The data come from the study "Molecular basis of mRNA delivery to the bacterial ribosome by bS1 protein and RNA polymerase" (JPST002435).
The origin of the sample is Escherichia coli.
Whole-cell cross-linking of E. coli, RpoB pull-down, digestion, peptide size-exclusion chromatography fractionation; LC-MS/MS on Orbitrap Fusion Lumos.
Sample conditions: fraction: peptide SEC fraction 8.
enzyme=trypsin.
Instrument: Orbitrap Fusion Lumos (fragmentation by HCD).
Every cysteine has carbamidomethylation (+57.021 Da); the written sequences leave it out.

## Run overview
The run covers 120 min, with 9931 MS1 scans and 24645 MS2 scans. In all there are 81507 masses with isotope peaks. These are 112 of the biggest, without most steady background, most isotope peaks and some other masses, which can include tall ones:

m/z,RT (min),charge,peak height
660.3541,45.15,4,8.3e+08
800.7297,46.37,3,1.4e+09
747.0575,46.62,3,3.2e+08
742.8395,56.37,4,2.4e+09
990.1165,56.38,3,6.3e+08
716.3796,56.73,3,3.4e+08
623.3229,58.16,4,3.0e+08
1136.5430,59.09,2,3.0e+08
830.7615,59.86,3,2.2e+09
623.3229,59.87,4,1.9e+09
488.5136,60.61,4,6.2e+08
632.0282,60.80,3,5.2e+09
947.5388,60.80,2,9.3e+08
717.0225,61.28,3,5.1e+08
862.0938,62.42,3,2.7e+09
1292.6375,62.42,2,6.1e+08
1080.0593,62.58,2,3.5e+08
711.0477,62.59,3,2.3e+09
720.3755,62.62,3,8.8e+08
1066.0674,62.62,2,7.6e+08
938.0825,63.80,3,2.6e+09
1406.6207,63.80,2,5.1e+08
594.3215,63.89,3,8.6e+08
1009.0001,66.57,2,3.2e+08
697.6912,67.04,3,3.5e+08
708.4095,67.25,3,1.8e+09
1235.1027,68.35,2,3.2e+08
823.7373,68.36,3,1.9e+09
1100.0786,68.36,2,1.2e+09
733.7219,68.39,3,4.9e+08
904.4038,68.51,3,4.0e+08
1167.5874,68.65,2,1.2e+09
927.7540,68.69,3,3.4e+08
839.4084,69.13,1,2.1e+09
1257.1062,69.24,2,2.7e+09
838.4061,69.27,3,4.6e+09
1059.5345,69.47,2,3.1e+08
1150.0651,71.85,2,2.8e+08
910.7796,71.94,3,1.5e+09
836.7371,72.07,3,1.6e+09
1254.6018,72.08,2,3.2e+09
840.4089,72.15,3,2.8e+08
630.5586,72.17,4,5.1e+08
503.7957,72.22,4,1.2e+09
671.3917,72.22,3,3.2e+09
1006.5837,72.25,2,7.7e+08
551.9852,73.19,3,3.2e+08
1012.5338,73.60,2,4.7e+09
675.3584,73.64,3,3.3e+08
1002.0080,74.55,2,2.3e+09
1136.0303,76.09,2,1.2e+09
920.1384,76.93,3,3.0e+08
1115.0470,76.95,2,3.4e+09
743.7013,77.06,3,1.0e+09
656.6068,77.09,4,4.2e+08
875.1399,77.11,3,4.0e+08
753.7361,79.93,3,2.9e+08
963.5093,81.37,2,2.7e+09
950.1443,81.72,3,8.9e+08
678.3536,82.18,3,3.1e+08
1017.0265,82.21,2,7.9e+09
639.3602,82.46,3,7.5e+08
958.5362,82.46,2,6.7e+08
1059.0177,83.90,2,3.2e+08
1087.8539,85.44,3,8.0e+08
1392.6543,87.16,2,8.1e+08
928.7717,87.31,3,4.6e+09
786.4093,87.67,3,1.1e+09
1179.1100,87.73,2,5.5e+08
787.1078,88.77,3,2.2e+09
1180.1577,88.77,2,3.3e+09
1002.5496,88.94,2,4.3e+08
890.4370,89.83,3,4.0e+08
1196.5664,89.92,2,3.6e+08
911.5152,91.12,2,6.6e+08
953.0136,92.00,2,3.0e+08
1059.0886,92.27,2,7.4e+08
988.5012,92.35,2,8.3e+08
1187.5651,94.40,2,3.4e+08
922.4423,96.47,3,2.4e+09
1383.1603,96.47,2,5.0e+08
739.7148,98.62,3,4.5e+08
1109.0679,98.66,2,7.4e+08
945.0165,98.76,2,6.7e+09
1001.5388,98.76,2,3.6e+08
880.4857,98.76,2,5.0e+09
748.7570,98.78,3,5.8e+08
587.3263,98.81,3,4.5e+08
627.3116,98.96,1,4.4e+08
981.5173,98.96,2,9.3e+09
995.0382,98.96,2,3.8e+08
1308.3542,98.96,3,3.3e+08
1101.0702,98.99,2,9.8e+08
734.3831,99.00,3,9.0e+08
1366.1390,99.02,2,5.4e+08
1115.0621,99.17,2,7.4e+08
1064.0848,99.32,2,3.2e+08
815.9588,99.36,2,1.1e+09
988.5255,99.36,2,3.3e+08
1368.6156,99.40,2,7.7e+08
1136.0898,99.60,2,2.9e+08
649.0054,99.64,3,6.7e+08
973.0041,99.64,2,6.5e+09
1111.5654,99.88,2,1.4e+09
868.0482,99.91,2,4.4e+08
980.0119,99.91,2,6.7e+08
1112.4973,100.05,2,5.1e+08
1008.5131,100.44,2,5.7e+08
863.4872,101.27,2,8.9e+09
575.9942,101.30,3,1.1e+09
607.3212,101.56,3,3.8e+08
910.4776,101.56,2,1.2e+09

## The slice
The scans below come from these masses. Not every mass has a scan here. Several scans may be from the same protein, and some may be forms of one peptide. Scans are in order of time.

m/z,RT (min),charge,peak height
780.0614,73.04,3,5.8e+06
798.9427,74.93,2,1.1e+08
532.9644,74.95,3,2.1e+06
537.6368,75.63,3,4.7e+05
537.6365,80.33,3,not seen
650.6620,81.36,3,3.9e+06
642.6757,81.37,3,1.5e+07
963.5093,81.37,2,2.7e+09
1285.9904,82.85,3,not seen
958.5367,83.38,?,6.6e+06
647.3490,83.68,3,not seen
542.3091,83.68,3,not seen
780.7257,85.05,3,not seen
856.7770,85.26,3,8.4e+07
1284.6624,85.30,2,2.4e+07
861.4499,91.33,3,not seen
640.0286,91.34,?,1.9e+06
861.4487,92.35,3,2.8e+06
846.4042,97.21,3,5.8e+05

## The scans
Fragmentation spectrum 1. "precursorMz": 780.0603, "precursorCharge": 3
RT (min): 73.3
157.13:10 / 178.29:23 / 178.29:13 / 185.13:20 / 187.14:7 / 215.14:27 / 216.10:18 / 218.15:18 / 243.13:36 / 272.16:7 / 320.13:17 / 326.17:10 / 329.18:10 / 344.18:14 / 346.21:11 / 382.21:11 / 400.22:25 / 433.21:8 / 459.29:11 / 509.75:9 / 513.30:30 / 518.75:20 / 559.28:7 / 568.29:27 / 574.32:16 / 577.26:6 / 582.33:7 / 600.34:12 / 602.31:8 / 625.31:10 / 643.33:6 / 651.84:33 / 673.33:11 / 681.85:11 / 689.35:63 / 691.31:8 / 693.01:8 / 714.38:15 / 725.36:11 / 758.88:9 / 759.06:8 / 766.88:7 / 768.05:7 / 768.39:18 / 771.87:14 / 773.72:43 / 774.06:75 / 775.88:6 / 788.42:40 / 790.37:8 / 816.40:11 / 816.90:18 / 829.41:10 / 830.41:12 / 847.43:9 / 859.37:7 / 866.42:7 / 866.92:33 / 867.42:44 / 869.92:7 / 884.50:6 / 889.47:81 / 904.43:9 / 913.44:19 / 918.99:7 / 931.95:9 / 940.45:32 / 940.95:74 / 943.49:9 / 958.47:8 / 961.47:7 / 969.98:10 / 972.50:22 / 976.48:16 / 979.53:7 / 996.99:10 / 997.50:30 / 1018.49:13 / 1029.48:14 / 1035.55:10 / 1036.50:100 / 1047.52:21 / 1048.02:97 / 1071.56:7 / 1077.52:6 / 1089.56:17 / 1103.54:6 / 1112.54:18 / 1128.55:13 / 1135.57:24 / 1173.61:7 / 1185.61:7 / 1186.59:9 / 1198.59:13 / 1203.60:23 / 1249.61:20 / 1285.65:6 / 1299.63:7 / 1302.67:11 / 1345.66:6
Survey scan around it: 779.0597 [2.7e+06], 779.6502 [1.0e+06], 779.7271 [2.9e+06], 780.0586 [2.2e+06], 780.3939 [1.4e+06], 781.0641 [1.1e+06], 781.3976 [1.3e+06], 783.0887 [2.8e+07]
Likeliest peptide: LASQLSGW(+3.99)ELNVM(+15.99)TVDDLQAK - 0.75
From: Transcription termination/antitermination protein NusA (nusA, P0AFF8), if the peptide is right
Fragment assignments: {"a2": 157.13, "b2": 185.13, "int(EL-CO)": 215.14, "int(SQ)": 216.10, "y2": 218.15, "int(EL)": 243.13, "b3": 272.16, "int(W(+3.99)E)": 320.13, "y3-NH3": 329.18, "y3": 346.21, "b4-H2O": 382.21, "b4": 400.22, "int(W(+3.99)EL)": 433.21, "y4": 459.29, "y9-H2O²⁺": 509.75, "b5": 513.30, "y9²⁺": 518.75, "y10-H2O²⁺": 559.28, "y10²⁺": 568.29, "y5": 574.32, "b6-H2O": 582.33, "b6": 600.34, "y11²⁺": 625.31, "y12-NH3²⁺": 673.33, "y12²⁺": 681.85, "y6": 689.35, "precursor-H2O³⁺": 774.06, "y7": 788.42, "b8-NH3": 830.41, "b8": 847.43, "y15²⁺": 869.92, "y8": 889.47, "y16-H2O²⁺": 904.43, "y16²⁺": 913.44, "b9-H2O": 958.47, "y17-NH3²⁺": 961.47, "y17²⁺": 969.98, "y9-CH4SO": 972.50, "b9": 976.48, "y9-H2O": 1018.49, "y9": 1036.50, "b10-H2O": 1071.56, "y19²⁺": 1077.52, "b10": 1089.56, "y10": 1135.57, "b11-NH3": 1186.59, "b11": 1203.60, "y11": 1249.61, "b12-NH3": 1285.65, "b12": 1302.67}

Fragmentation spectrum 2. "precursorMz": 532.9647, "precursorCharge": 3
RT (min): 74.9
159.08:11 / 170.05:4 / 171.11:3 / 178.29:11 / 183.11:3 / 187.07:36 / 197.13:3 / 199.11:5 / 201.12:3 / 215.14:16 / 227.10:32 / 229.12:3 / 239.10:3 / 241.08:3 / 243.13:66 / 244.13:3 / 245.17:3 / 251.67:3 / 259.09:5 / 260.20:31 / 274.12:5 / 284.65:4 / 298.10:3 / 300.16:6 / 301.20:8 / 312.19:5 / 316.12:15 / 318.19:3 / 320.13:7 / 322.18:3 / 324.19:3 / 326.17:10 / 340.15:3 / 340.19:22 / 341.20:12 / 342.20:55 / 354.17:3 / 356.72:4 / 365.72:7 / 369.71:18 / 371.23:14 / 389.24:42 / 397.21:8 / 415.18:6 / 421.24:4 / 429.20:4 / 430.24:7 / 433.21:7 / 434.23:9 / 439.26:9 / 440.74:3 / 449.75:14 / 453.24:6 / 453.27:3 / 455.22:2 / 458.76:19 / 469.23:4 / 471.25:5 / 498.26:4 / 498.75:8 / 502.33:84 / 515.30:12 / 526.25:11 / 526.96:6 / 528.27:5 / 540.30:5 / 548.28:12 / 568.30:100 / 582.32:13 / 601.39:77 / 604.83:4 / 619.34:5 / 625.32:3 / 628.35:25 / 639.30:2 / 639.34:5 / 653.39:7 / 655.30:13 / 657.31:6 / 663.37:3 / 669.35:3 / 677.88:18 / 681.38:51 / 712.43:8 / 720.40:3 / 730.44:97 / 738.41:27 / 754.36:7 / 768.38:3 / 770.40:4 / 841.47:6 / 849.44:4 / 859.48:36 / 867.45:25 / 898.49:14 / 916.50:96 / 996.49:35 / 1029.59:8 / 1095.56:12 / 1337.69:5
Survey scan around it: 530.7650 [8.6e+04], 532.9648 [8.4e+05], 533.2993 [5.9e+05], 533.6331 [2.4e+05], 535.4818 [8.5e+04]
Likeliest peptide: IEVPEIGEEVIEIK - 0.99
From: Transcription termination/antitermination protein NusA (nusA, P0AFF8)
Fragment assignments: {"int(GE-CO)": 159.08, "int(IG)": 171.11, "int(GE)": 187.07, "int(VP)": 197.13, "int(PE-CO)": 199.11, "int(EV-CO)": 201.12, "a2": 215.14, "int(PE)": 227.10, "int(EV)": 229.12, "int(EE-H2O)": 241.08, "b2": 243.13, "y4²⁺": 251.67, "int(EE)": 259.09, "y2": 260.20, "int(GEE-H2O)": 298.10, "int(EIG)": 300.16, "y5²⁺": 301.20, "int(GEE)": 316.12, "int(PEI-H2O)": 322.18, "b3-H2O": 324.19, "int(EVP)": 326.17, "int(PEI)": 340.19, "b3": 342.20, "y6-H2O²⁺": 356.72, "y6²⁺": 365.72, "y3-H2O": 371.23, "y3": 389.24, "int(PEIG)": 397.21, "int(GEEV)": 415.18, "int(EIGE)": 429.20, "y7²⁺": 430.24, "b4": 439.26, "y8-H2O²⁺": 449.75, "int(EVPE)": 455.22, "y8²⁺": 458.76, "int(EEVI)": 471.25, "y4": 502.33, "y9²⁺": 515.30, "int(PEIGE)": 526.25, "precursor-H2O³⁺": 526.96, "a5": 540.30, "b5": 568.30, "y5": 601.39, "y11-H2O²⁺": 619.34, "y11²⁺": 628.35, "a6": 653.39, "int(PEIGEE)": 655.30, "b6-H2O": 663.37, "y12²⁺": 677.88, "b6": 681.38, "y6-H2O": 712.43, "b7-H2O": 720.40, "y6": 730.44, "b7": 738.41, "y7-H2O": 841.47, "b8-H2O": 849.44, "y7": 859.48, "b8": 867.45, "y8-H2O": 898.49, "y8": 916.50, "b9": 996.49, "y9": 1029.59, "b10": 1095.56, "b12": 1337.69}

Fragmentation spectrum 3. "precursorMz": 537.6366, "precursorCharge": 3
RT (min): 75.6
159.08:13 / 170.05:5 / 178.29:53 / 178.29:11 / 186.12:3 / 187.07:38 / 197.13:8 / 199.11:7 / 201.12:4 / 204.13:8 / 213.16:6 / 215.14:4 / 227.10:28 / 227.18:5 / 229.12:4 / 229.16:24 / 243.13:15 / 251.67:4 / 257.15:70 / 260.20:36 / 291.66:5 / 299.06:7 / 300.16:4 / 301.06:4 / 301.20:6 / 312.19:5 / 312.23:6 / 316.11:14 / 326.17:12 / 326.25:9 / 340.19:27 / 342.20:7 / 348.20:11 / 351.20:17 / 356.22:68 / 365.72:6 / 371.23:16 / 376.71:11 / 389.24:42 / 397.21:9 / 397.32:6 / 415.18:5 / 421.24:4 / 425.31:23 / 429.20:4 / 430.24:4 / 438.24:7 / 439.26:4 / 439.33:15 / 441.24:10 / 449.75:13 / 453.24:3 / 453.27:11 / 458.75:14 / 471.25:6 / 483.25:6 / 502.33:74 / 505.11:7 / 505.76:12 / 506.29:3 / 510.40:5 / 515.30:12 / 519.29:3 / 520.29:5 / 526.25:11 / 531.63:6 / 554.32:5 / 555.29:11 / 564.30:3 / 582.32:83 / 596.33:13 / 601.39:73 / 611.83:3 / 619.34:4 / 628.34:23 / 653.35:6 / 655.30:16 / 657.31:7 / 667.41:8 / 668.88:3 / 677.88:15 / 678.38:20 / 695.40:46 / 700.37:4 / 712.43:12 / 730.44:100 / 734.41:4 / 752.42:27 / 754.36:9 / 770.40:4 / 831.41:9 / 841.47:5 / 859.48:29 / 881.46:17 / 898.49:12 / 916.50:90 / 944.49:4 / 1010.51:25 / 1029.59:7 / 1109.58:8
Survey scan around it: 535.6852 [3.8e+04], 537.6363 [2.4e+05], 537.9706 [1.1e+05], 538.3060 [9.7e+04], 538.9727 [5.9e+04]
Against scan 2, this peptide measures about 14.02 Da heavier. Recurring here: scan 2's y7, y7²⁺, y8, y8²⁺, y9, y9²⁺, y11²⁺ and y12²⁺. Shifted by that mass: scan 2's b2 to 257.15, b3 to 356.22, b4 to 453.27, b5 to 582.32, b6 to 695.40.
Likeliest peptide: IE(+14.02)VPEIGEEVIEIK - 0.90
From: Transcription termination/antitermination protein NusA (nusA, P0AFF8)
Fragment assignments: {"int(GE-CO)": 159.08, "int(GE)": 187.07, "int(VP)": 197.13, "int(PE-CO)": 199.11, "int(EV-CO)": 201.12, "int(VI)": 213.16, "int(E(+14.02)V-CO)": 215.14, "int(PE)": 227.10, "int(EV)": 229.12, "a2": 229.16, "int(E(+14.02)V)": 243.13, "y4²⁺": 251.67, "b2": 257.15, "y2": 260.20, "int(EIG)": 300.16, "y5²⁺": 301.20, "int(GEE)": 316.11, "int(VPE)": 326.17, "int(E(+14.02)VP)": 340.19, "int(EVI)": 342.20, "b3": 356.22, "y6²⁺": 365.72, "y3-H2O": 371.23, "y3": 389.24, "int(PEIG)": 397.21, "int(GEEV)": 415.18, "y7-H2O²⁺": 421.24, "int(EIGE)": 429.20, "y7²⁺": 430.24, "int(VPEI)": 439.26, "y8-H2O²⁺": 449.75, "b4": 453.27, "y8²⁺": 458.75, "int(EEVI)": 471.25, "y4": 502.33, "y9-H2O²⁺": 506.29, "y9²⁺": 515.30, "int(PEIGE)": 526.25, "precursor-H2O³⁺": 531.63, "a5": 554.32, "b5-H2O": 564.30, "b5": 582.32, "y5": 601.39, "y11-H2O²⁺": 619.34, "y11²⁺": 628.34, "int(PEIGEE)": 655.30, "a6": 667.41, "y12-H2O²⁺": 668.88, "y12²⁺": 677.88, "y12²⁺ M+1": 678.38, "b6": 695.40, "y6-H2O": 712.43, "y6": 730.44, "b7-H2O": 734.41, "b7": 752.42, "y7-H2O": 841.47, "y7": 859.48, "b8": 881.46, "y8-H2O": 898.49, "y8": 916.50, "b9": 1010.51, "y9": 1029.59, "b10": 1109.58}

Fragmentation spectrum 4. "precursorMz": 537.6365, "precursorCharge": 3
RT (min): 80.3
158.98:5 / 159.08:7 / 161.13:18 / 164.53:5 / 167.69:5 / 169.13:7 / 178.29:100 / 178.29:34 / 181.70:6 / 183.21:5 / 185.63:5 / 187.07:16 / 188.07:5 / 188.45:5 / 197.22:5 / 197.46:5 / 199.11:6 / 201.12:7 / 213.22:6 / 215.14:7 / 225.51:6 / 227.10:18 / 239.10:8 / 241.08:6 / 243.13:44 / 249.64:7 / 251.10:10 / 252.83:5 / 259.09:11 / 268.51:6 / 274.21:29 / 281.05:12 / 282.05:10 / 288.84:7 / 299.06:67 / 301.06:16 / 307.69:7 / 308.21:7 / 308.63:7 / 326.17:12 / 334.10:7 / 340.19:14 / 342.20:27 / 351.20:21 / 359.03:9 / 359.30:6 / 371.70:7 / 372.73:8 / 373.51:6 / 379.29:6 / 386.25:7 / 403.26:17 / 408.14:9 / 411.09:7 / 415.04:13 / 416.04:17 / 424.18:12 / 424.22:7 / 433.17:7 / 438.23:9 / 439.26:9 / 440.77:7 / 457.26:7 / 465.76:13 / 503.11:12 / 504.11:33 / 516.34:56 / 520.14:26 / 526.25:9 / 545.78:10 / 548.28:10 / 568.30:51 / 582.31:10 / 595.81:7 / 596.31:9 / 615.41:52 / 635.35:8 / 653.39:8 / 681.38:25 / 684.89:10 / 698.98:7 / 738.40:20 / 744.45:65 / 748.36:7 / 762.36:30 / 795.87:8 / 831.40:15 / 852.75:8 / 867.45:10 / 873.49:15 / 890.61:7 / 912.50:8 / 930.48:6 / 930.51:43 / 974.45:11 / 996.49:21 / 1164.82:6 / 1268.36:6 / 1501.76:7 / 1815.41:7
Likeliest peptide: none found

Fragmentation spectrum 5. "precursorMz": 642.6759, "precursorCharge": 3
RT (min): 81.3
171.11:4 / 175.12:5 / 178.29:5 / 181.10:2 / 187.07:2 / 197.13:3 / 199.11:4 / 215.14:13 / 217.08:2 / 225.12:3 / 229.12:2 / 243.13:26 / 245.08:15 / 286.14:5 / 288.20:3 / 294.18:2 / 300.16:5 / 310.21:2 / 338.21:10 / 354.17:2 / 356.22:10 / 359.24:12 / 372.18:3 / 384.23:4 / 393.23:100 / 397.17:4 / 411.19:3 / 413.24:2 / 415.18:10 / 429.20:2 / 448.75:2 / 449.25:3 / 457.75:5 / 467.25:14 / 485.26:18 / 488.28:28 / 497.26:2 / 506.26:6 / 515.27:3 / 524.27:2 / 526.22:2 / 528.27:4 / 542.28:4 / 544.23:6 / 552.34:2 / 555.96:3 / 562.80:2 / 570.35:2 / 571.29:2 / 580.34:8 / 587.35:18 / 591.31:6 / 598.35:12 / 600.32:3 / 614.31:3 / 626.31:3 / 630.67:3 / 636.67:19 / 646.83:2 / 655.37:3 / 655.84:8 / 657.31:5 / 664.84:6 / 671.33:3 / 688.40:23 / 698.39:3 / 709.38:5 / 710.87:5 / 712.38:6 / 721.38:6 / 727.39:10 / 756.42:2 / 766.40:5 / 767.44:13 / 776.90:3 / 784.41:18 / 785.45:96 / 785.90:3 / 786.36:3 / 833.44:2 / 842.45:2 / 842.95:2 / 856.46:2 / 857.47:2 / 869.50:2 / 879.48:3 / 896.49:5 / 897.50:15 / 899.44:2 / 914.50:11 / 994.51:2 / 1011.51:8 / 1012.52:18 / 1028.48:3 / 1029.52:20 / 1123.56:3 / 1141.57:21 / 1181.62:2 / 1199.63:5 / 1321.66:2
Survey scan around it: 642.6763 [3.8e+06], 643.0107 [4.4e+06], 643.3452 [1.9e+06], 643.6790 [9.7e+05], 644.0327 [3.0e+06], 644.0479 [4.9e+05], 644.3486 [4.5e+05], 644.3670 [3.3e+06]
Likeliest peptide: ELLEIEGLDEPTVEALR - 0.99
From: Transcription termination/antitermination protein NusA (nusA, P0AFF8)
Fragment assignments: {"int(GL)": 171.11, "y1": 175.12, "int(PT-H2O)": 181.10, "int(EG)": 187.07, "int(PT)": 199.11, "a2": 215.14, "int(DE-CO)": 217.08, "b2-H2O": 225.12, "int(LD)": 229.12, "b2": 243.13, "int(DE)": 245.08, "int(GLD)": 286.14, "y2": 288.20, "y5²⁺": 294.18, "int(IEG)": 300.16, "b3-H2O": 338.21, "int(EIE-H2O)": 354.17, "b3": 356.22, "y3": 359.24, "int(EIE)": 372.18, "y7-H2O²⁺": 384.23, "y7²⁺": 393.23, "int(IEGL)": 413.24, "int(EGLD)": 415.18, "int(EIEG)": 429.20, "y8-H2O²⁺": 448.75, "y8²⁺": 457.75, "b4-H2O": 467.25, "b4": 485.26, "y4": 488.28, "y9-H2O²⁺": 506.26, "y9²⁺": 515.27, "y14³⁺": 524.27, "y10-H2O²⁺": 562.80, "a5": 570.35, "b5-H2O": 580.34, "y5": 587.35, "y11-H2O²⁺": 591.31, "b5": 598.35, "y11²⁺": 600.32, "precursor-H2O³⁺": 636.67, "y12-H2O²⁺": 655.84, "y12²⁺": 664.84, "y6": 688.40, "b6-H2O": 709.38, "y13-H2O²⁺": 712.38, "y13²⁺": 721.38, "b6": 727.39, "a7": 756.42, "b7-H2O": 766.40, "y7-H2O": 767.44, "y14-H2O²⁺": 776.90, "b7": 784.41, "y7": 785.45, "y14²⁺": 785.90, "y15-H2O²⁺": 833.44, "y15²⁺": 842.45, "y15²⁺ M+1": 842.95, "a8": 869.50, "b8-H2O": 879.48, "y8-H2O": 896.49, "b8": 897.50, "y8": 914.50, "b9-H2O": 994.51, "y9-H2O": 1011.51, "b9": 1012.52, "y9": 1029.52, "b10-H2O": 1123.56, "b10": 1141.57, "y11-H2O": 1181.62, "y11": 1199.63, "b12-H2O": 1321.66}

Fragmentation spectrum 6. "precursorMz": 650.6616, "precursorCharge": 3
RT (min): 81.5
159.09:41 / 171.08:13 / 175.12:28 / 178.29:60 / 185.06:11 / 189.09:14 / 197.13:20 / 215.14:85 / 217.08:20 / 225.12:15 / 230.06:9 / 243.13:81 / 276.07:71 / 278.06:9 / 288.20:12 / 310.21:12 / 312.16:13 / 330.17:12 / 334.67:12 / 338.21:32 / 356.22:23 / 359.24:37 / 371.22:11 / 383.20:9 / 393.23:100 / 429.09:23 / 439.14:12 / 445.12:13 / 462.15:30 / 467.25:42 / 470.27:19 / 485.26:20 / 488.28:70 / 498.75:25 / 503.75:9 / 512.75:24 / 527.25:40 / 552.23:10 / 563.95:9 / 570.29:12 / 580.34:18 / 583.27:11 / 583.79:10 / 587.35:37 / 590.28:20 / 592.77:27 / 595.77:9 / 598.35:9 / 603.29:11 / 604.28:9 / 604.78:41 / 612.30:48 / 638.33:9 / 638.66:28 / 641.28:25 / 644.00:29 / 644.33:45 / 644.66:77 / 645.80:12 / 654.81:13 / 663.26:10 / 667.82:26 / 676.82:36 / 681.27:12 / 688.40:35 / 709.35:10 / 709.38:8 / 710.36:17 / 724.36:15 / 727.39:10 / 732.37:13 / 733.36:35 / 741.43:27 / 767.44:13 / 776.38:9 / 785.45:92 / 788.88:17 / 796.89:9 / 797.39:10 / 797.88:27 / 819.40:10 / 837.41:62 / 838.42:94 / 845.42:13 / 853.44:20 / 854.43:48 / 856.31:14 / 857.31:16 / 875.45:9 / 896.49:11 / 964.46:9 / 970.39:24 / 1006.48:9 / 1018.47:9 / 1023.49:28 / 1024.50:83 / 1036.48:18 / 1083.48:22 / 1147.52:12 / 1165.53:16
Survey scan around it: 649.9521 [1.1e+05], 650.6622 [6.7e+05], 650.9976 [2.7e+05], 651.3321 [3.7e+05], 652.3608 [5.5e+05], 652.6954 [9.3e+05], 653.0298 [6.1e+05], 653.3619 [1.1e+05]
Compared with scan 5, this peptide measures about 23.96 Da heavier. The peaks in common include scan 5's y1, y2, y3, y4, y5, y6, y7 and y7²⁺. Moved by the same mass, divided by the ion's charge: that scan's b9 to 1036.48, b10 to 1165.53, y9²⁺ to 527.25, y11²⁺ to 612.30, y12²⁺ to 676.82.
Likeliest peptide: ELLEIEGLDEPTVEALR and an aluminium ion in place of three protons (+23.958 Da), position not fixed by the fragments - 0.90
From: Transcription termination/antitermination protein NusA (nusA, P0AFF8)
Fragment assignments: {"y1": 175.12, "a2": 215.14, "b2-H2O": 225.12, "b2": 243.13, "y2": 288.20, "int(TVE-H2O)": 312.16, "int(TVE)": 330.17, "b3-H2O": 338.21, "b3": 356.22, "y3": 359.24, "y7²⁺": 393.23, "int(EGLD(+23.96))": 439.14, "b4-H2O": 467.25, "y4-H2O": 470.27, "b4": 485.26, "y4": 488.28, "y9²⁺": 527.25, "b5-H2O": 580.34, "y10²⁺": 583.79, "y5": 587.35, "b5": 598.35, "y11-H2O²⁺": 603.29, "y11²⁺": 612.30, "precursor-H2O³⁺": 644.66, "y12-H2O²⁺": 667.82, "y12²⁺": 676.82, "y6": 688.40, "b6-H2O": 709.38, "y13-H2O²⁺": 724.36, "b6": 727.39, "y13²⁺": 733.36, "y7-H2O": 767.44, "y7": 785.45, "y14-H2O²⁺": 788.88, "y14²⁺": 797.88, "y15-H2O²⁺": 845.42, "y15²⁺": 854.43, "y8-H2O": 896.49, "b9-H2O": 1018.47, "b9": 1036.48, "b10-H2O": 1147.52, "b10": 1165.53}

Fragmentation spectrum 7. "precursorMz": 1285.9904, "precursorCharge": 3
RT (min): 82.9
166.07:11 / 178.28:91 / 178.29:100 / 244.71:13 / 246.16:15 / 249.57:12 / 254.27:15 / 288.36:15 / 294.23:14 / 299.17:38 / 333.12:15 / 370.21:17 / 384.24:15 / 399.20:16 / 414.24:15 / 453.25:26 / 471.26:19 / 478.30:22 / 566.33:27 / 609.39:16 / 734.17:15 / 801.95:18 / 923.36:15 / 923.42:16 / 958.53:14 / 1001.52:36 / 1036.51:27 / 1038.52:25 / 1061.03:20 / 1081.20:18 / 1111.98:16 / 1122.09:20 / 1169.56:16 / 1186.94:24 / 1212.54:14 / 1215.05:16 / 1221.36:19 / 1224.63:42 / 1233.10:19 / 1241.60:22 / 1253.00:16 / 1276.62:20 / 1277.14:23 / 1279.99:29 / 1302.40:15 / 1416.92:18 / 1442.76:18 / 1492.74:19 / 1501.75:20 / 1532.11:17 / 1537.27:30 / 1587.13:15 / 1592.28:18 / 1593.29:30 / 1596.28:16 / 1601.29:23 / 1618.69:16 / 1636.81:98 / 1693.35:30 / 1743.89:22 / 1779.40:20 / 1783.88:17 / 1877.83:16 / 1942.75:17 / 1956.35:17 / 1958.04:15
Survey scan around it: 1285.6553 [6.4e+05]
Likeliest peptide: NALATIAQAQ(+0.98)EESLGDNKPADDLLNLEGVDRDLAFK - 0.50 / NALATIAQAQEESLGDNKPADDLLN(+0.98)LEGVDRDLAFK - 0.15 / NALATIAQAQEESLGDN(+0.98)KPADDLLNLEGVDRDLAFK - 0.10
The fragments leave the site open.
From: Transcription termination/antitermination protein NusA (nusA, P0AFF8), if the peptide is right
Fragment assignments (best match): {"b3": 299.17, "b4": 370.21, "int(TIAQ)": 414.24, "b5-H2O": 453.25, "b5": 471.26, "y4": 478.30, "b6-H2O": 566.33, "y14²⁺": 801.95, "b21-H2O²⁺": 1061.03, "y20²⁺": 1122.09, "b12": 1241.60, "precursor-H2O³⁺": 1279.99, "y27-H2O²⁺": 1492.74, "y27²⁺": 1501.75, "y28²⁺": 1537.27, "y29-H2O²⁺": 1592.28, "y29²⁺": 1601.29, "y30²⁺": 1636.81, "y31²⁺": 1693.35, "y32²⁺": 1743.89, "y33²⁺": 1779.40}

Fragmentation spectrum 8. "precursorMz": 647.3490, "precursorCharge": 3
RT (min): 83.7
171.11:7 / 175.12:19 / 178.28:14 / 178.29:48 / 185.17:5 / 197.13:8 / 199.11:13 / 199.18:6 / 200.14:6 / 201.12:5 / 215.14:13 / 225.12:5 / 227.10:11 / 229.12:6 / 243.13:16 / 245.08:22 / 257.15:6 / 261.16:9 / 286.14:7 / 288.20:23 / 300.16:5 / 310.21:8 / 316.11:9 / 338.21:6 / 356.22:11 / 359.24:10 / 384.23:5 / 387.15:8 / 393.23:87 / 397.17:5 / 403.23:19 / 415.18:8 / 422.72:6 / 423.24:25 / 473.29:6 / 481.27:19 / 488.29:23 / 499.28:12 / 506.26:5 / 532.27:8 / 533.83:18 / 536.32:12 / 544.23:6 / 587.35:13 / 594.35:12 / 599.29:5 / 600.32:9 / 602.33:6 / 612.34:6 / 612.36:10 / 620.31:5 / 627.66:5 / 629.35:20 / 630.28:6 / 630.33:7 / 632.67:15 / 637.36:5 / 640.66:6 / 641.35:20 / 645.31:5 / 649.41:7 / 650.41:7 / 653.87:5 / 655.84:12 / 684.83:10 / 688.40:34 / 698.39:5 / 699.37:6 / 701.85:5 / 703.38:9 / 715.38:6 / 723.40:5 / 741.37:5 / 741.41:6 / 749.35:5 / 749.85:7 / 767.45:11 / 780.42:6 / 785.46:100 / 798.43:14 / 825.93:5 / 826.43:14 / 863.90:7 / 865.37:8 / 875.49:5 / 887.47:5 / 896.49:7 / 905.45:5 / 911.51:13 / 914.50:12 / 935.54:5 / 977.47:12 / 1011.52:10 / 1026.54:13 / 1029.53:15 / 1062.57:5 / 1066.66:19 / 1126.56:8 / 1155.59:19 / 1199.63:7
Relative to scan 5, this peptide measures about 14.02 Da heavier. Recurring here: that scan's y5, y6, y7, y7²⁺, y8, y9, y11 and y11²⁺. Moved by the same mass: scan 5's b4 to 499.28, b5 to 612.36, b6 to 741.41, b7 to 798.43, b8 to 911.51.
Likeliest peptide: ELLE(+14.02)IEGLDEPTVEALR - 0.90
From: Transcription termination/antitermination protein NusA (nusA, P0AFF8)
Fragment assignments: {"int(GL)": 171.11, "y1": 175.12, "int(PT)": 199.11, "int(TV)": 201.12, "a2": 215.14, "b2-H2O": 225.12, "int(EP)": 227.10, "int(LD)": 229.12, "b2": 243.13, "int(DE)": 245.08, "int(LE(+14.02))": 257.15, "int(GLD)": 286.14, "y2": 288.20, "int(IEG)": 300.16, "b3-H2O": 338.21, "b3": 356.22, "y3": 359.24, "y7-H2O²⁺": 384.23, "y7²⁺": 393.23, "int(EGLD)": 415.18, "b4-H2O": 481.27, "y4": 488.29, "b4": 499.28, "y9-H2O²⁺": 506.26, "y5": 587.35, "b5-H2O": 594.35, "y11²⁺": 600.32, "b5": 612.36, "precursor-H2O³⁺": 641.35, "y12-H2O²⁺": 655.84, "y6": 688.40, "b6-H2O": 723.40, "b6": 741.41, "y7-H2O": 767.45, "b7-H2O": 780.42, "y7": 785.46, "b7": 798.43, "y8-H2O": 896.49, "b8": 911.51, "y8": 914.50, "y9-H2O": 1011.52, "b9": 1026.54, "y9": 1029.53, "b10": 1155.59, "y11": 1199.63}

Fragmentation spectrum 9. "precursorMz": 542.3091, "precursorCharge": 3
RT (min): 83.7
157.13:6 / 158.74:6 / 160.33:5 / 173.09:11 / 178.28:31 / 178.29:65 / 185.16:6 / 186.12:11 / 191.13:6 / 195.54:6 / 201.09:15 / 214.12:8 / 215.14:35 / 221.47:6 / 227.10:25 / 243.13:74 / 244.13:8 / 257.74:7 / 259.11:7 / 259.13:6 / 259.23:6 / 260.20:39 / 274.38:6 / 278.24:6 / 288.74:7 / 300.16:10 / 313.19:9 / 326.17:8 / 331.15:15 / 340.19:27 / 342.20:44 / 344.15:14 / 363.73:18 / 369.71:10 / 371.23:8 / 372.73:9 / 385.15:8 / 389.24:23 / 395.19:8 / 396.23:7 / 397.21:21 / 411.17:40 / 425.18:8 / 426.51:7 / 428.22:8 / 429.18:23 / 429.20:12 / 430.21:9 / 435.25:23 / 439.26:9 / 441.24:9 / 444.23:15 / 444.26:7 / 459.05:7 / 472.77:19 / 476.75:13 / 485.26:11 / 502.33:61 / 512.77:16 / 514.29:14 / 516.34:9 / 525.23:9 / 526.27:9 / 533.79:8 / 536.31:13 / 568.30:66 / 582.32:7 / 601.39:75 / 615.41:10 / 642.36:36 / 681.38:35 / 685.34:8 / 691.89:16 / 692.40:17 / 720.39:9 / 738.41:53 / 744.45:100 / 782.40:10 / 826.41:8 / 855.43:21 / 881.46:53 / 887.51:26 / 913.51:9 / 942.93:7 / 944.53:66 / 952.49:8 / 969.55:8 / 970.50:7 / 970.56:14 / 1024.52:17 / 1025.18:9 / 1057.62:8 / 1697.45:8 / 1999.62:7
Against scan 3, this peptide measures about 14.02 Da heavier. Recurring here: scan 3's b8, y2, y3, y4 and y5. Moved by the same mass, divided by the ion's charge: that scan's b9 to 1024.52, y6 to 744.45, y6²⁺ to 372.73.
Likeliest peptide: IEVPEIGE(+14.02)E(+14.02)VIEIK - 0.90
From: Transcription termination/antitermination protein NusA (nusA, P0AFF8)
Fragment assignments: {"int(GE(+14.02)-CO)": 173.09, "int(GE(+14.02))": 201.09, "a2": 215.14, "int(PE)": 227.10, "b2": 243.13, "y2": 260.20, "int(EIG)": 300.16, "int(EVP)": 326.17, "int(PEI)": 340.19, "b3": 342.20, "int(GE(+14.02)E(+14.02))": 344.15, "y6-H2O²⁺": 363.73, "y3-H2O": 371.23, "y6²⁺": 372.73, "y3": 389.24, "int(PEIG)": 397.21, "y7-H2O²⁺": 435.25, "b4": 439.26, "y7²⁺": 444.26, "y8²⁺": 472.77, "int(E(+14.02)VIE)": 485.26, "y4": 502.33, "precursor-H2O³⁺": 536.31, "b5": 568.30, "y5": 601.39, "y11²⁺": 642.36, "b6": 681.38, "y12²⁺": 691.89, "y12²⁺ M+1": 692.40, "b7-H2O": 720.39, "b7": 738.41, "y6": 744.45, "b8": 881.46, "y7": 887.51, "y8": 944.53, "b9": 1024.52, "y9": 1057.62}

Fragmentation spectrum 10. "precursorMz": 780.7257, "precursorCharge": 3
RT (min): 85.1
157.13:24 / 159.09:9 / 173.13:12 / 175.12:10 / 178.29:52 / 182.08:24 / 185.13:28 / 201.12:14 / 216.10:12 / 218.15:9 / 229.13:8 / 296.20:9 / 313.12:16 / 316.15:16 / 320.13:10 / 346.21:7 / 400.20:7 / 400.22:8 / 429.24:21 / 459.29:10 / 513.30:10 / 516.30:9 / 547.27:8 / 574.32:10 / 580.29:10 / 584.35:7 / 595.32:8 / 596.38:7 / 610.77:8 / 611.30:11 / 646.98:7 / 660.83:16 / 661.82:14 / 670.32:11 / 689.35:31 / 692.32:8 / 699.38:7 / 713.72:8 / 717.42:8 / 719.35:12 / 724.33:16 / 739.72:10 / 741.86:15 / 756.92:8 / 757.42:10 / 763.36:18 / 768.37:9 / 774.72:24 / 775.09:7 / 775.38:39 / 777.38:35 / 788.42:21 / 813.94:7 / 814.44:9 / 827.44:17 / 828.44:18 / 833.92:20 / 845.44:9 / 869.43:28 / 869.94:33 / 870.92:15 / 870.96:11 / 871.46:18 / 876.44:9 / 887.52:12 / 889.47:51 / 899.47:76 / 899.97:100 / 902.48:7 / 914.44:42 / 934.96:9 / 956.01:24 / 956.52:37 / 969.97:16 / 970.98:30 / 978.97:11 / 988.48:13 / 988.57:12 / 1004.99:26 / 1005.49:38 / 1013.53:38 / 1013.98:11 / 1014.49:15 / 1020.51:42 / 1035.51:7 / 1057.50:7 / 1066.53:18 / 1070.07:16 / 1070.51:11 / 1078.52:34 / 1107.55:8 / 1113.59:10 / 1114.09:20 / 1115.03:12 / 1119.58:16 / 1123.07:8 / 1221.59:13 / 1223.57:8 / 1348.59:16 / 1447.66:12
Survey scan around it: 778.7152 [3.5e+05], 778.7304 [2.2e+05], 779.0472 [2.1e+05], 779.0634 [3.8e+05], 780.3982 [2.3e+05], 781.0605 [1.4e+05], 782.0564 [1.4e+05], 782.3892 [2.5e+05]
Likeliest peptide: LASQLSGWELNVMTVDDLQAK and a sodium ion in place of a proton (+21.982 Da), position not fixed by the fragments - 0.90
From: Transcription termination/antitermination protein NusA (nusA, P0AFF8)
Fragment assignments: {"a2": 157.13, "imm. W": 159.09, "b2": 185.13, "y2-NH3": 201.12, "y2": 218.15, "int(TVD)": 316.15, "y3": 346.21, "b4": 400.22, "y4": 459.29, "b5": 513.30, "y5": 574.32, "y6": 689.35, "y19³⁺": 719.35, "precursor-H2O³⁺": 774.72, "y7": 788.42, "y15²⁺": 870.92, "y8-H2O": 871.46, "y8": 889.47, "y16²⁺": 914.44, "y17²⁺": 970.98, "y9": 1020.51, "y19²⁺": 1078.52, "b10": 1107.55, "y10": 1119.58, "b11": 1221.59}

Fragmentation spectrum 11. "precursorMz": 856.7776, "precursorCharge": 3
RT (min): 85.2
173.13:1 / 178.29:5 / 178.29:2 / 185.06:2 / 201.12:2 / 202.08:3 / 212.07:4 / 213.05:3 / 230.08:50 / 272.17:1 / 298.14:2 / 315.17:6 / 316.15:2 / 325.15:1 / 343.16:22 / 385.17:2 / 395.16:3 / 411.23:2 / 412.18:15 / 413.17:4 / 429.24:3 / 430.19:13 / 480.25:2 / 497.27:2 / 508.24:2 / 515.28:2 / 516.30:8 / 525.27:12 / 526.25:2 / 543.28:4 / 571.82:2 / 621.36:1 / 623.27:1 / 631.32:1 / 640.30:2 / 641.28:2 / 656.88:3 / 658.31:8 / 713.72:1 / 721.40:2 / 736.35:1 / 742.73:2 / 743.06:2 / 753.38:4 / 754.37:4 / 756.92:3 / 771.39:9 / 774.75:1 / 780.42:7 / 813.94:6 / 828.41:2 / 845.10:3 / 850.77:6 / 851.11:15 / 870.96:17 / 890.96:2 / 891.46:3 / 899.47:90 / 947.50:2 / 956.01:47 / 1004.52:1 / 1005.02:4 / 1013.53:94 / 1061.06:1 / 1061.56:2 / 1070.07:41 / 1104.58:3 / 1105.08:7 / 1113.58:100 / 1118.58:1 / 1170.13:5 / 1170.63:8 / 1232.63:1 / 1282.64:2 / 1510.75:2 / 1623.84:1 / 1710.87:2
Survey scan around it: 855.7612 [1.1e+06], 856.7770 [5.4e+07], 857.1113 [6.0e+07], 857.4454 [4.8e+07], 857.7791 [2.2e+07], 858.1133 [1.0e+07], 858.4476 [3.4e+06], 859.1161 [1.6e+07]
Likeliest peptide: DNISLDLGNNAEAVILREDMLPR - 0.99
From: Transcription termination/antitermination protein NusA (nusA, P0AFF8)
Fragment assignments: {"int(IS-CO)": 173.13, "int(IS)": 201.12, "a2": 202.08, "b2-H2O": 212.07, "b2-NH3": 213.05, "b2": 230.08, "y2": 272.17, "int(SLD-H2O)": 298.14, "a3": 315.17, "int(SLD)": 316.15, "b3-H2O": 325.15, "b3": 343.16, "b4-H2O": 412.18, "b4-NH3": 413.17, "int(ISLD)": 429.24, "b4": 430.19, "y8²⁺": 515.28, "y4": 516.30, "b5-H2O": 525.27, "b5-NH3": 526.25, "b5": 543.28, "y9²⁺": 571.82, "y10²⁺": 621.36, "y5": 631.32, "b6-H2O": 640.30, "b6-NH3": 641.28, "y11²⁺": 656.88, "b6": 658.31, "y12²⁺": 721.40, "y20³⁺": 742.73, "y20³⁺ M+1": 743.06, "b7-H2O": 753.38, "b7-NH3": 754.37, "y13²⁺": 756.92, "b7": 771.39, "y21³⁺": 780.42, "y14²⁺": 813.94, "b8": 828.41, "precursor-H2O³⁺": 850.77, "precursor-NH3³⁺": 851.11, "y15²⁺": 870.96, "y16-NH3²⁺": 890.96, "y16-NH3²⁺ M+1": 891.46, "y16²⁺": 899.47, "y17-NH3²⁺": 947.50, "y17²⁺": 956.01, "y18-H2O²⁺": 1004.52, "y18-NH3²⁺": 1005.02, "y18²⁺": 1013.53, "y19-H2O²⁺": 1061.06, "y19-NH3²⁺": 1061.56, "y19²⁺": 1070.07, "y20-H2O²⁺": 1104.58, "y20-NH3²⁺": 1105.08, "y20²⁺": 1113.58, "y21²⁺": 1170.13, "y21²⁺ M+1": 1170.63}

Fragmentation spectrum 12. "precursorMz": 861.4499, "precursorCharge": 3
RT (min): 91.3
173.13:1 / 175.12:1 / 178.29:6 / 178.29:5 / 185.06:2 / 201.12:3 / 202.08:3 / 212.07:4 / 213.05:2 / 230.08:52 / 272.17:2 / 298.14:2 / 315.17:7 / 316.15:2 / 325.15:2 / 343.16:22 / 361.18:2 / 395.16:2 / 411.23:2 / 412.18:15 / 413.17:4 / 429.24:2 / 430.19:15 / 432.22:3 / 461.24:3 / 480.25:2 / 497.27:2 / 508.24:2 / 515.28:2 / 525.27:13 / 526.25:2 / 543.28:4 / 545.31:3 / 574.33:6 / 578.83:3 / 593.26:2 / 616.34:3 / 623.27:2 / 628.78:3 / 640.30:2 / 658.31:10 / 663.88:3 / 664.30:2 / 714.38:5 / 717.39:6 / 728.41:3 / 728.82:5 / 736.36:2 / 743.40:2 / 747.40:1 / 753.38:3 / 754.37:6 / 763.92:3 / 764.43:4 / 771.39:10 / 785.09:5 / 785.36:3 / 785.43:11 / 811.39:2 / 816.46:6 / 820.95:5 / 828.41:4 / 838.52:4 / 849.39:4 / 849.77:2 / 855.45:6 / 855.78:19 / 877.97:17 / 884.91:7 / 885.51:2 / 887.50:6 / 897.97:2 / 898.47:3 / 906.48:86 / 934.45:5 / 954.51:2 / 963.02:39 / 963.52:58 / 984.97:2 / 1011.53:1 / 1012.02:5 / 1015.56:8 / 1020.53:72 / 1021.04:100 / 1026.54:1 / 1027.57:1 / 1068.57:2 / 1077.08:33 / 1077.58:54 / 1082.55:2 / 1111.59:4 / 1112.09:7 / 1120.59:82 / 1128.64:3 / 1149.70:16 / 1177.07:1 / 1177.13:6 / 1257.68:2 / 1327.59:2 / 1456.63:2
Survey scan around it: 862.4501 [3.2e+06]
Likeliest peptide: DNISLDLGNNAEAVILRE(+14.02)DMLPR - 0.45 / DNISLDLGNNAEAVILR(+14.02)EDMLPR - 0.25 / DNISLDLGNNAEAVILRED(+14.02)MLPR - 0.20
The fragments leave the site open.
From: Transcription termination/antitermination protein NusA (nusA, P0AFF8)
Fragment assignments (best match): {"int(IS-CO)": 173.13, "y1": 175.12, "int(IS)": 201.12, "a2": 202.08, "b2-H2O": 212.07, "b2-NH3": 213.05, "b2": 230.08, "y2": 272.17, "int(SLD-H2O)": 298.14, "a3": 315.17, "int(SLD)": 316.15, "b3-H2O": 325.15, "b3": 343.16, "b4-H2O": 412.18, "b4-NH3": 413.17, "int(ISLD)": 429.24, "b4": 430.19, "a5": 515.28, "b5-H2O": 525.27, "b5-NH3": 526.25, "b5": 543.28, "y9²⁺": 578.83, "b6-H2O": 640.30, "b6": 658.31, "y11²⁺": 663.88, "y12²⁺": 728.41, "a7": 743.40, "y20³⁺": 747.40, "b7-H2O": 753.38, "b7-NH3": 754.37, "y13²⁺": 763.92, "y13²⁺ M+1": 764.43, "b7": 771.39, "y21³⁺": 785.09, "y21³⁺ M+1": 785.43, "b8-NH3": 811.39, "y14²⁺": 820.95, "b8": 828.41, "precursor-H2O³⁺": 855.45, "precursor-NH3³⁺": 855.78, "y15²⁺": 877.97, "y16-NH3²⁺": 897.97, "y16-NH3²⁺ M+1": 898.47, "y16²⁺": 906.48, "y17-NH3²⁺": 954.51, "y17²⁺": 963.02, "y17²⁺ M+1": 963.52, "y18-H2O²⁺": 1011.53, "y18-NH3²⁺": 1012.02, "y18²⁺": 1020.53, "y18²⁺ M+1": 1021.04, "y8-NH3": 1026.54, "y19-NH3²⁺": 1068.57, "y19²⁺": 1077.08, "y19²⁺ M+1": 1077.58, "y20-H2O²⁺": 1111.59, "y20-NH3²⁺": 1112.09, "y20²⁺": 1120.59, "y21²⁺": 1177.13}

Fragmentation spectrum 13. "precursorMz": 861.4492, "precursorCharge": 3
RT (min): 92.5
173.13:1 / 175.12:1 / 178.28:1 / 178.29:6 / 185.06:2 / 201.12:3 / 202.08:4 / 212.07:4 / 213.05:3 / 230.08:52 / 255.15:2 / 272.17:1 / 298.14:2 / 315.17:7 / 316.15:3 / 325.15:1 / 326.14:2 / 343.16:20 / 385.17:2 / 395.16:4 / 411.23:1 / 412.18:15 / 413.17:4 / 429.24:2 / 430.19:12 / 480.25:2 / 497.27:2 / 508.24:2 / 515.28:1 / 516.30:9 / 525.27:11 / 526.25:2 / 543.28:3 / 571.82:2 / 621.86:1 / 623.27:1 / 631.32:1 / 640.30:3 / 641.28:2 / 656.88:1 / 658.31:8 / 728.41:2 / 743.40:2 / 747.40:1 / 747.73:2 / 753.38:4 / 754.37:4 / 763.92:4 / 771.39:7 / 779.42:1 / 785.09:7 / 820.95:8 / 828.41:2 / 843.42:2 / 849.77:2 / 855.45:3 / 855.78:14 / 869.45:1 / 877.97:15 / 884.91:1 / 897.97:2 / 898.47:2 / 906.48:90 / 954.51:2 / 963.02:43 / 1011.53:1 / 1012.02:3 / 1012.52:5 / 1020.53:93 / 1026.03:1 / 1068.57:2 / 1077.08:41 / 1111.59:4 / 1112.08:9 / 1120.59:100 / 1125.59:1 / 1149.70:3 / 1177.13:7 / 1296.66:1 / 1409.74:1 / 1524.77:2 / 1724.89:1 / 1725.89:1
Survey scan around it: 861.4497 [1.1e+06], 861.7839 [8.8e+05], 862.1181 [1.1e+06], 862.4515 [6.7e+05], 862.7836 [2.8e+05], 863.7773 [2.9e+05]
Relative to scan 11, this peptide measures about 14.01 Da heavier. Shared peaks include scan 11's b7, b8, y2, y4, y5, y8²⁺, y9²⁺ and y11²⁺. Shifted by that mass, divided by the ion's charge: scan 11's y12²⁺ to 728.41, y13²⁺ to 763.92, y14²⁺ to 820.95, y15²⁺ to 877.97, y16²⁺ to 906.48.
Likeliest peptide: DNISLDLGNNAE(+14.02)AVILREDMLPR - 0.90
From: Transcription termination/antitermination protein NusA (nusA, P0AFF8)
Fragment assignments: {"int(IS-CO)": 173.13, "y1": 175.12, "int(IS)": 201.12, "a2": 202.08, "b2-H2O": 212.07, "b2-NH3": 213.05, "b2": 230.08, "y2-NH3": 255.15, "y2": 272.17, "int(SLD-H2O)": 298.14, "a3": 315.17, "int(SLD)": 316.15, "b3-H2O": 325.15, "b3-NH3": 326.14, "b3": 343.16, "b4-H2O": 412.18, "b4-NH3": 413.17, "int(ISLD)": 429.24, "b4": 430.19, "y8²⁺": 515.28, "y4": 516.30, "b5-H2O": 525.27, "b5-NH3": 526.25, "b5": 543.28, "y9²⁺": 571.82, "y5": 631.32, "b6-H2O": 640.30, "b6-NH3": 641.28, "y11²⁺": 656.88, "b6": 658.31, "y12²⁺": 728.41, "a7": 743.40, "y20³⁺": 747.40, "y20³⁺ M+1": 747.73, "b7-H2O": 753.38, "b7-NH3": 754.37, "y13²⁺": 763.92, "b7": 771.39, "y21³⁺": 785.09, "y14²⁺": 820.95, "b8": 828.41, "precursor-H2O³⁺": 855.45, "precursor-NH3³⁺": 855.78, "y15-NH3²⁺": 869.45, "y15²⁺": 877.97, "y16-NH3²⁺": 897.97, "y7-H2O": 898.47, "y16²⁺": 906.48, "y17-NH3²⁺": 954.51, "y17²⁺": 963.02, "y18-NH3²⁺": 1012.02, "y8-NH3": 1012.52, "y18²⁺": 1020.53, "y19-NH3²⁺": 1068.57, "y19²⁺": 1077.08, "y20-H2O²⁺": 1111.59, "y20-NH3²⁺": 1112.08, "y20²⁺": 1120.59, "y21²⁺": 1177.13}

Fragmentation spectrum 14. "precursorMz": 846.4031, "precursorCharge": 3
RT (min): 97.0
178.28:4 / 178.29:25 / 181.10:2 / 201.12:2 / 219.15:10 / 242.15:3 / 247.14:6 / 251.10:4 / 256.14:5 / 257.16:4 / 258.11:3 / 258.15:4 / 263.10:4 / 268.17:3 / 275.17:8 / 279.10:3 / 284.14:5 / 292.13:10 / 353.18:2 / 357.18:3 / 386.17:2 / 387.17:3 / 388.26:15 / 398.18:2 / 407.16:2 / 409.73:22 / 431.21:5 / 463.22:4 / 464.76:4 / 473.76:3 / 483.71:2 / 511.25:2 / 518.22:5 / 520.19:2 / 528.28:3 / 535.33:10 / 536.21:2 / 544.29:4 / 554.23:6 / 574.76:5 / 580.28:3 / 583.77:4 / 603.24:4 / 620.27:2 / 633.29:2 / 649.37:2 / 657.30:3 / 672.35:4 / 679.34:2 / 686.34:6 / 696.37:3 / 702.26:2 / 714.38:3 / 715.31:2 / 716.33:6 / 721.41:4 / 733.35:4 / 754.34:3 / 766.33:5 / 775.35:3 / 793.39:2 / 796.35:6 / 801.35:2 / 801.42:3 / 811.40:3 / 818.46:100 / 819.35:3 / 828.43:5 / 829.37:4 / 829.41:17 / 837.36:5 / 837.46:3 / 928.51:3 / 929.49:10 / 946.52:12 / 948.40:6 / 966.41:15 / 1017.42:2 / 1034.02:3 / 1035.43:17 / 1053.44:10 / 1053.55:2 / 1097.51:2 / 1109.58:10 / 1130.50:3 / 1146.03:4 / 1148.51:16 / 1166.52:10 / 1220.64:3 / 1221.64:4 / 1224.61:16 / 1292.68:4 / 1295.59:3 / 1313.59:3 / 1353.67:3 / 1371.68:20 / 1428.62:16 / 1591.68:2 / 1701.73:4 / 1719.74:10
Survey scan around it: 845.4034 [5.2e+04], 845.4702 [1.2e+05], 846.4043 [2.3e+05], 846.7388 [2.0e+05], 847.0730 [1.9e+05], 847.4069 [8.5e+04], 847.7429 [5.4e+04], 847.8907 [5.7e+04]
Likeliest peptide: VFSSTEDAESIFDYQPWFIQK - 0.99
From: Ribosome maturation factor RimM (rimM, P0A7X8)
Fragment assignments: {"int(SI)": 201.12, "a2": 219.15, "int(IQ)": 242.15, "b2": 247.14, "int(DY-CO)": 251.10, "int(PW-CO)": 256.14, "y2-H2O": 257.16, "y2-NH3": 258.15, "int(FD)": 263.10, "y4²⁺": 268.17, "y2": 275.17, "int(DY)": 279.10, "int(PW)": 284.14, "int(YQ)": 292.13, "y3": 388.26, "int(DYQ)": 407.16, "y6²⁺": 409.73, "int(PWF)": 431.21, "int(SIFD)": 463.22, "y7²⁺": 473.76, "y4": 535.33, "int(PWFI)": 544.29, "int(FDYQ)": 554.23, "b6-H2O": 633.29, "int(PWFIQ)": 672.35, "y10²⁺": 686.34, "y5": 721.41, "b7": 766.33, "y6": 818.46, "b8-H2O": 819.35, "b8": 837.36, "y7-NH3": 929.49, "y7": 946.52, "b9-H2O": 948.40, "b9": 966.41, "b10-H2O": 1035.43, "b10": 1053.44, "y8": 1109.58, "y19²⁺": 1146.03, "b11-H2O": 1148.51, "b11": 1166.52, "y9": 1224.61, "b12-H2O": 1295.59, "b12": 1313.59, "y10-H2O": 1353.67, "y10": 1371.68, "b13": 1428.62, "b14": 1591.68, "b15-H2O": 1701.73, "b15": 1719.74}

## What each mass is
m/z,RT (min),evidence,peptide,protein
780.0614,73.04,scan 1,LASQLSGW(+3.99)ELNVM(+15.99)TVDDLQAK (uncertain),"nusA, if the peptide is right"
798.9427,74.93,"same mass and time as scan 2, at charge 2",IEVPEIGEEVIEIK,nusA
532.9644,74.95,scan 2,IEVPEIGEEVIEIK,nusA
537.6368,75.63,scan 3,IE(+14.02)VPEIGEEVIEIK,nusA
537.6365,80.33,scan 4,unknown,-
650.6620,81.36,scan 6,"ELLEIEGLDEPTVEALR, carrying an aluminium ion in place of three protons (+23.958 Da) at an undetermined site",nusA
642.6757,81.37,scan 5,ELLEIEGLDEPTVEALR,nusA
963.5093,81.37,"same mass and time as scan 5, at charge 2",ELLEIEGLDEPTVEALR,nusA
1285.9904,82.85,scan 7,NALATIAQAQ(+0.98)EESLGDNKPADDLLNLEGVDRDLAFK (uncertain),"nusA, if the peptide is right"
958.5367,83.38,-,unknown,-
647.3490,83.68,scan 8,ELLE(+14.02)IEGLDEPTVEALR,nusA
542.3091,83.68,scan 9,IEVPEIGE(+14.02)E(+14.02)VIEIK,nusA
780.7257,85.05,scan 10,"LASQLSGWELNVMTVDDLQAK plus a sodium ion in place of a proton (+21.982 Da), site not determined",nusA
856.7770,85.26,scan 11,DNISLDLGNNAEAVILREDMLPR,nusA
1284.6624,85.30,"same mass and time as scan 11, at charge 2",DNISLDLGNNAEAVILREDMLPR,nusA
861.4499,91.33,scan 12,DNISLDLGNNAEAVILRE(+14.02)DMLPR (site uncertain),nusA
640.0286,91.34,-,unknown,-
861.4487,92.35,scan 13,DNISLDLGNNAE(+14.02)AVILREDMLPR,nusA
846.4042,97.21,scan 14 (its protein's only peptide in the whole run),VFSSTEDAESIFDYQPWFIQK,rimM (rests on one peptide)

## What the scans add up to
- Scans 2, 3, 5, 6, 8, 9, 10, 11, 12 and 13: 4 peptides of Transcription termination/antitermination protein NusA (nusA, P0AFF8). These scans cover residues 148-170, 211-224, 327-347 and 391-407 of its 495 residues. Scans 1 and 7 may belong here too.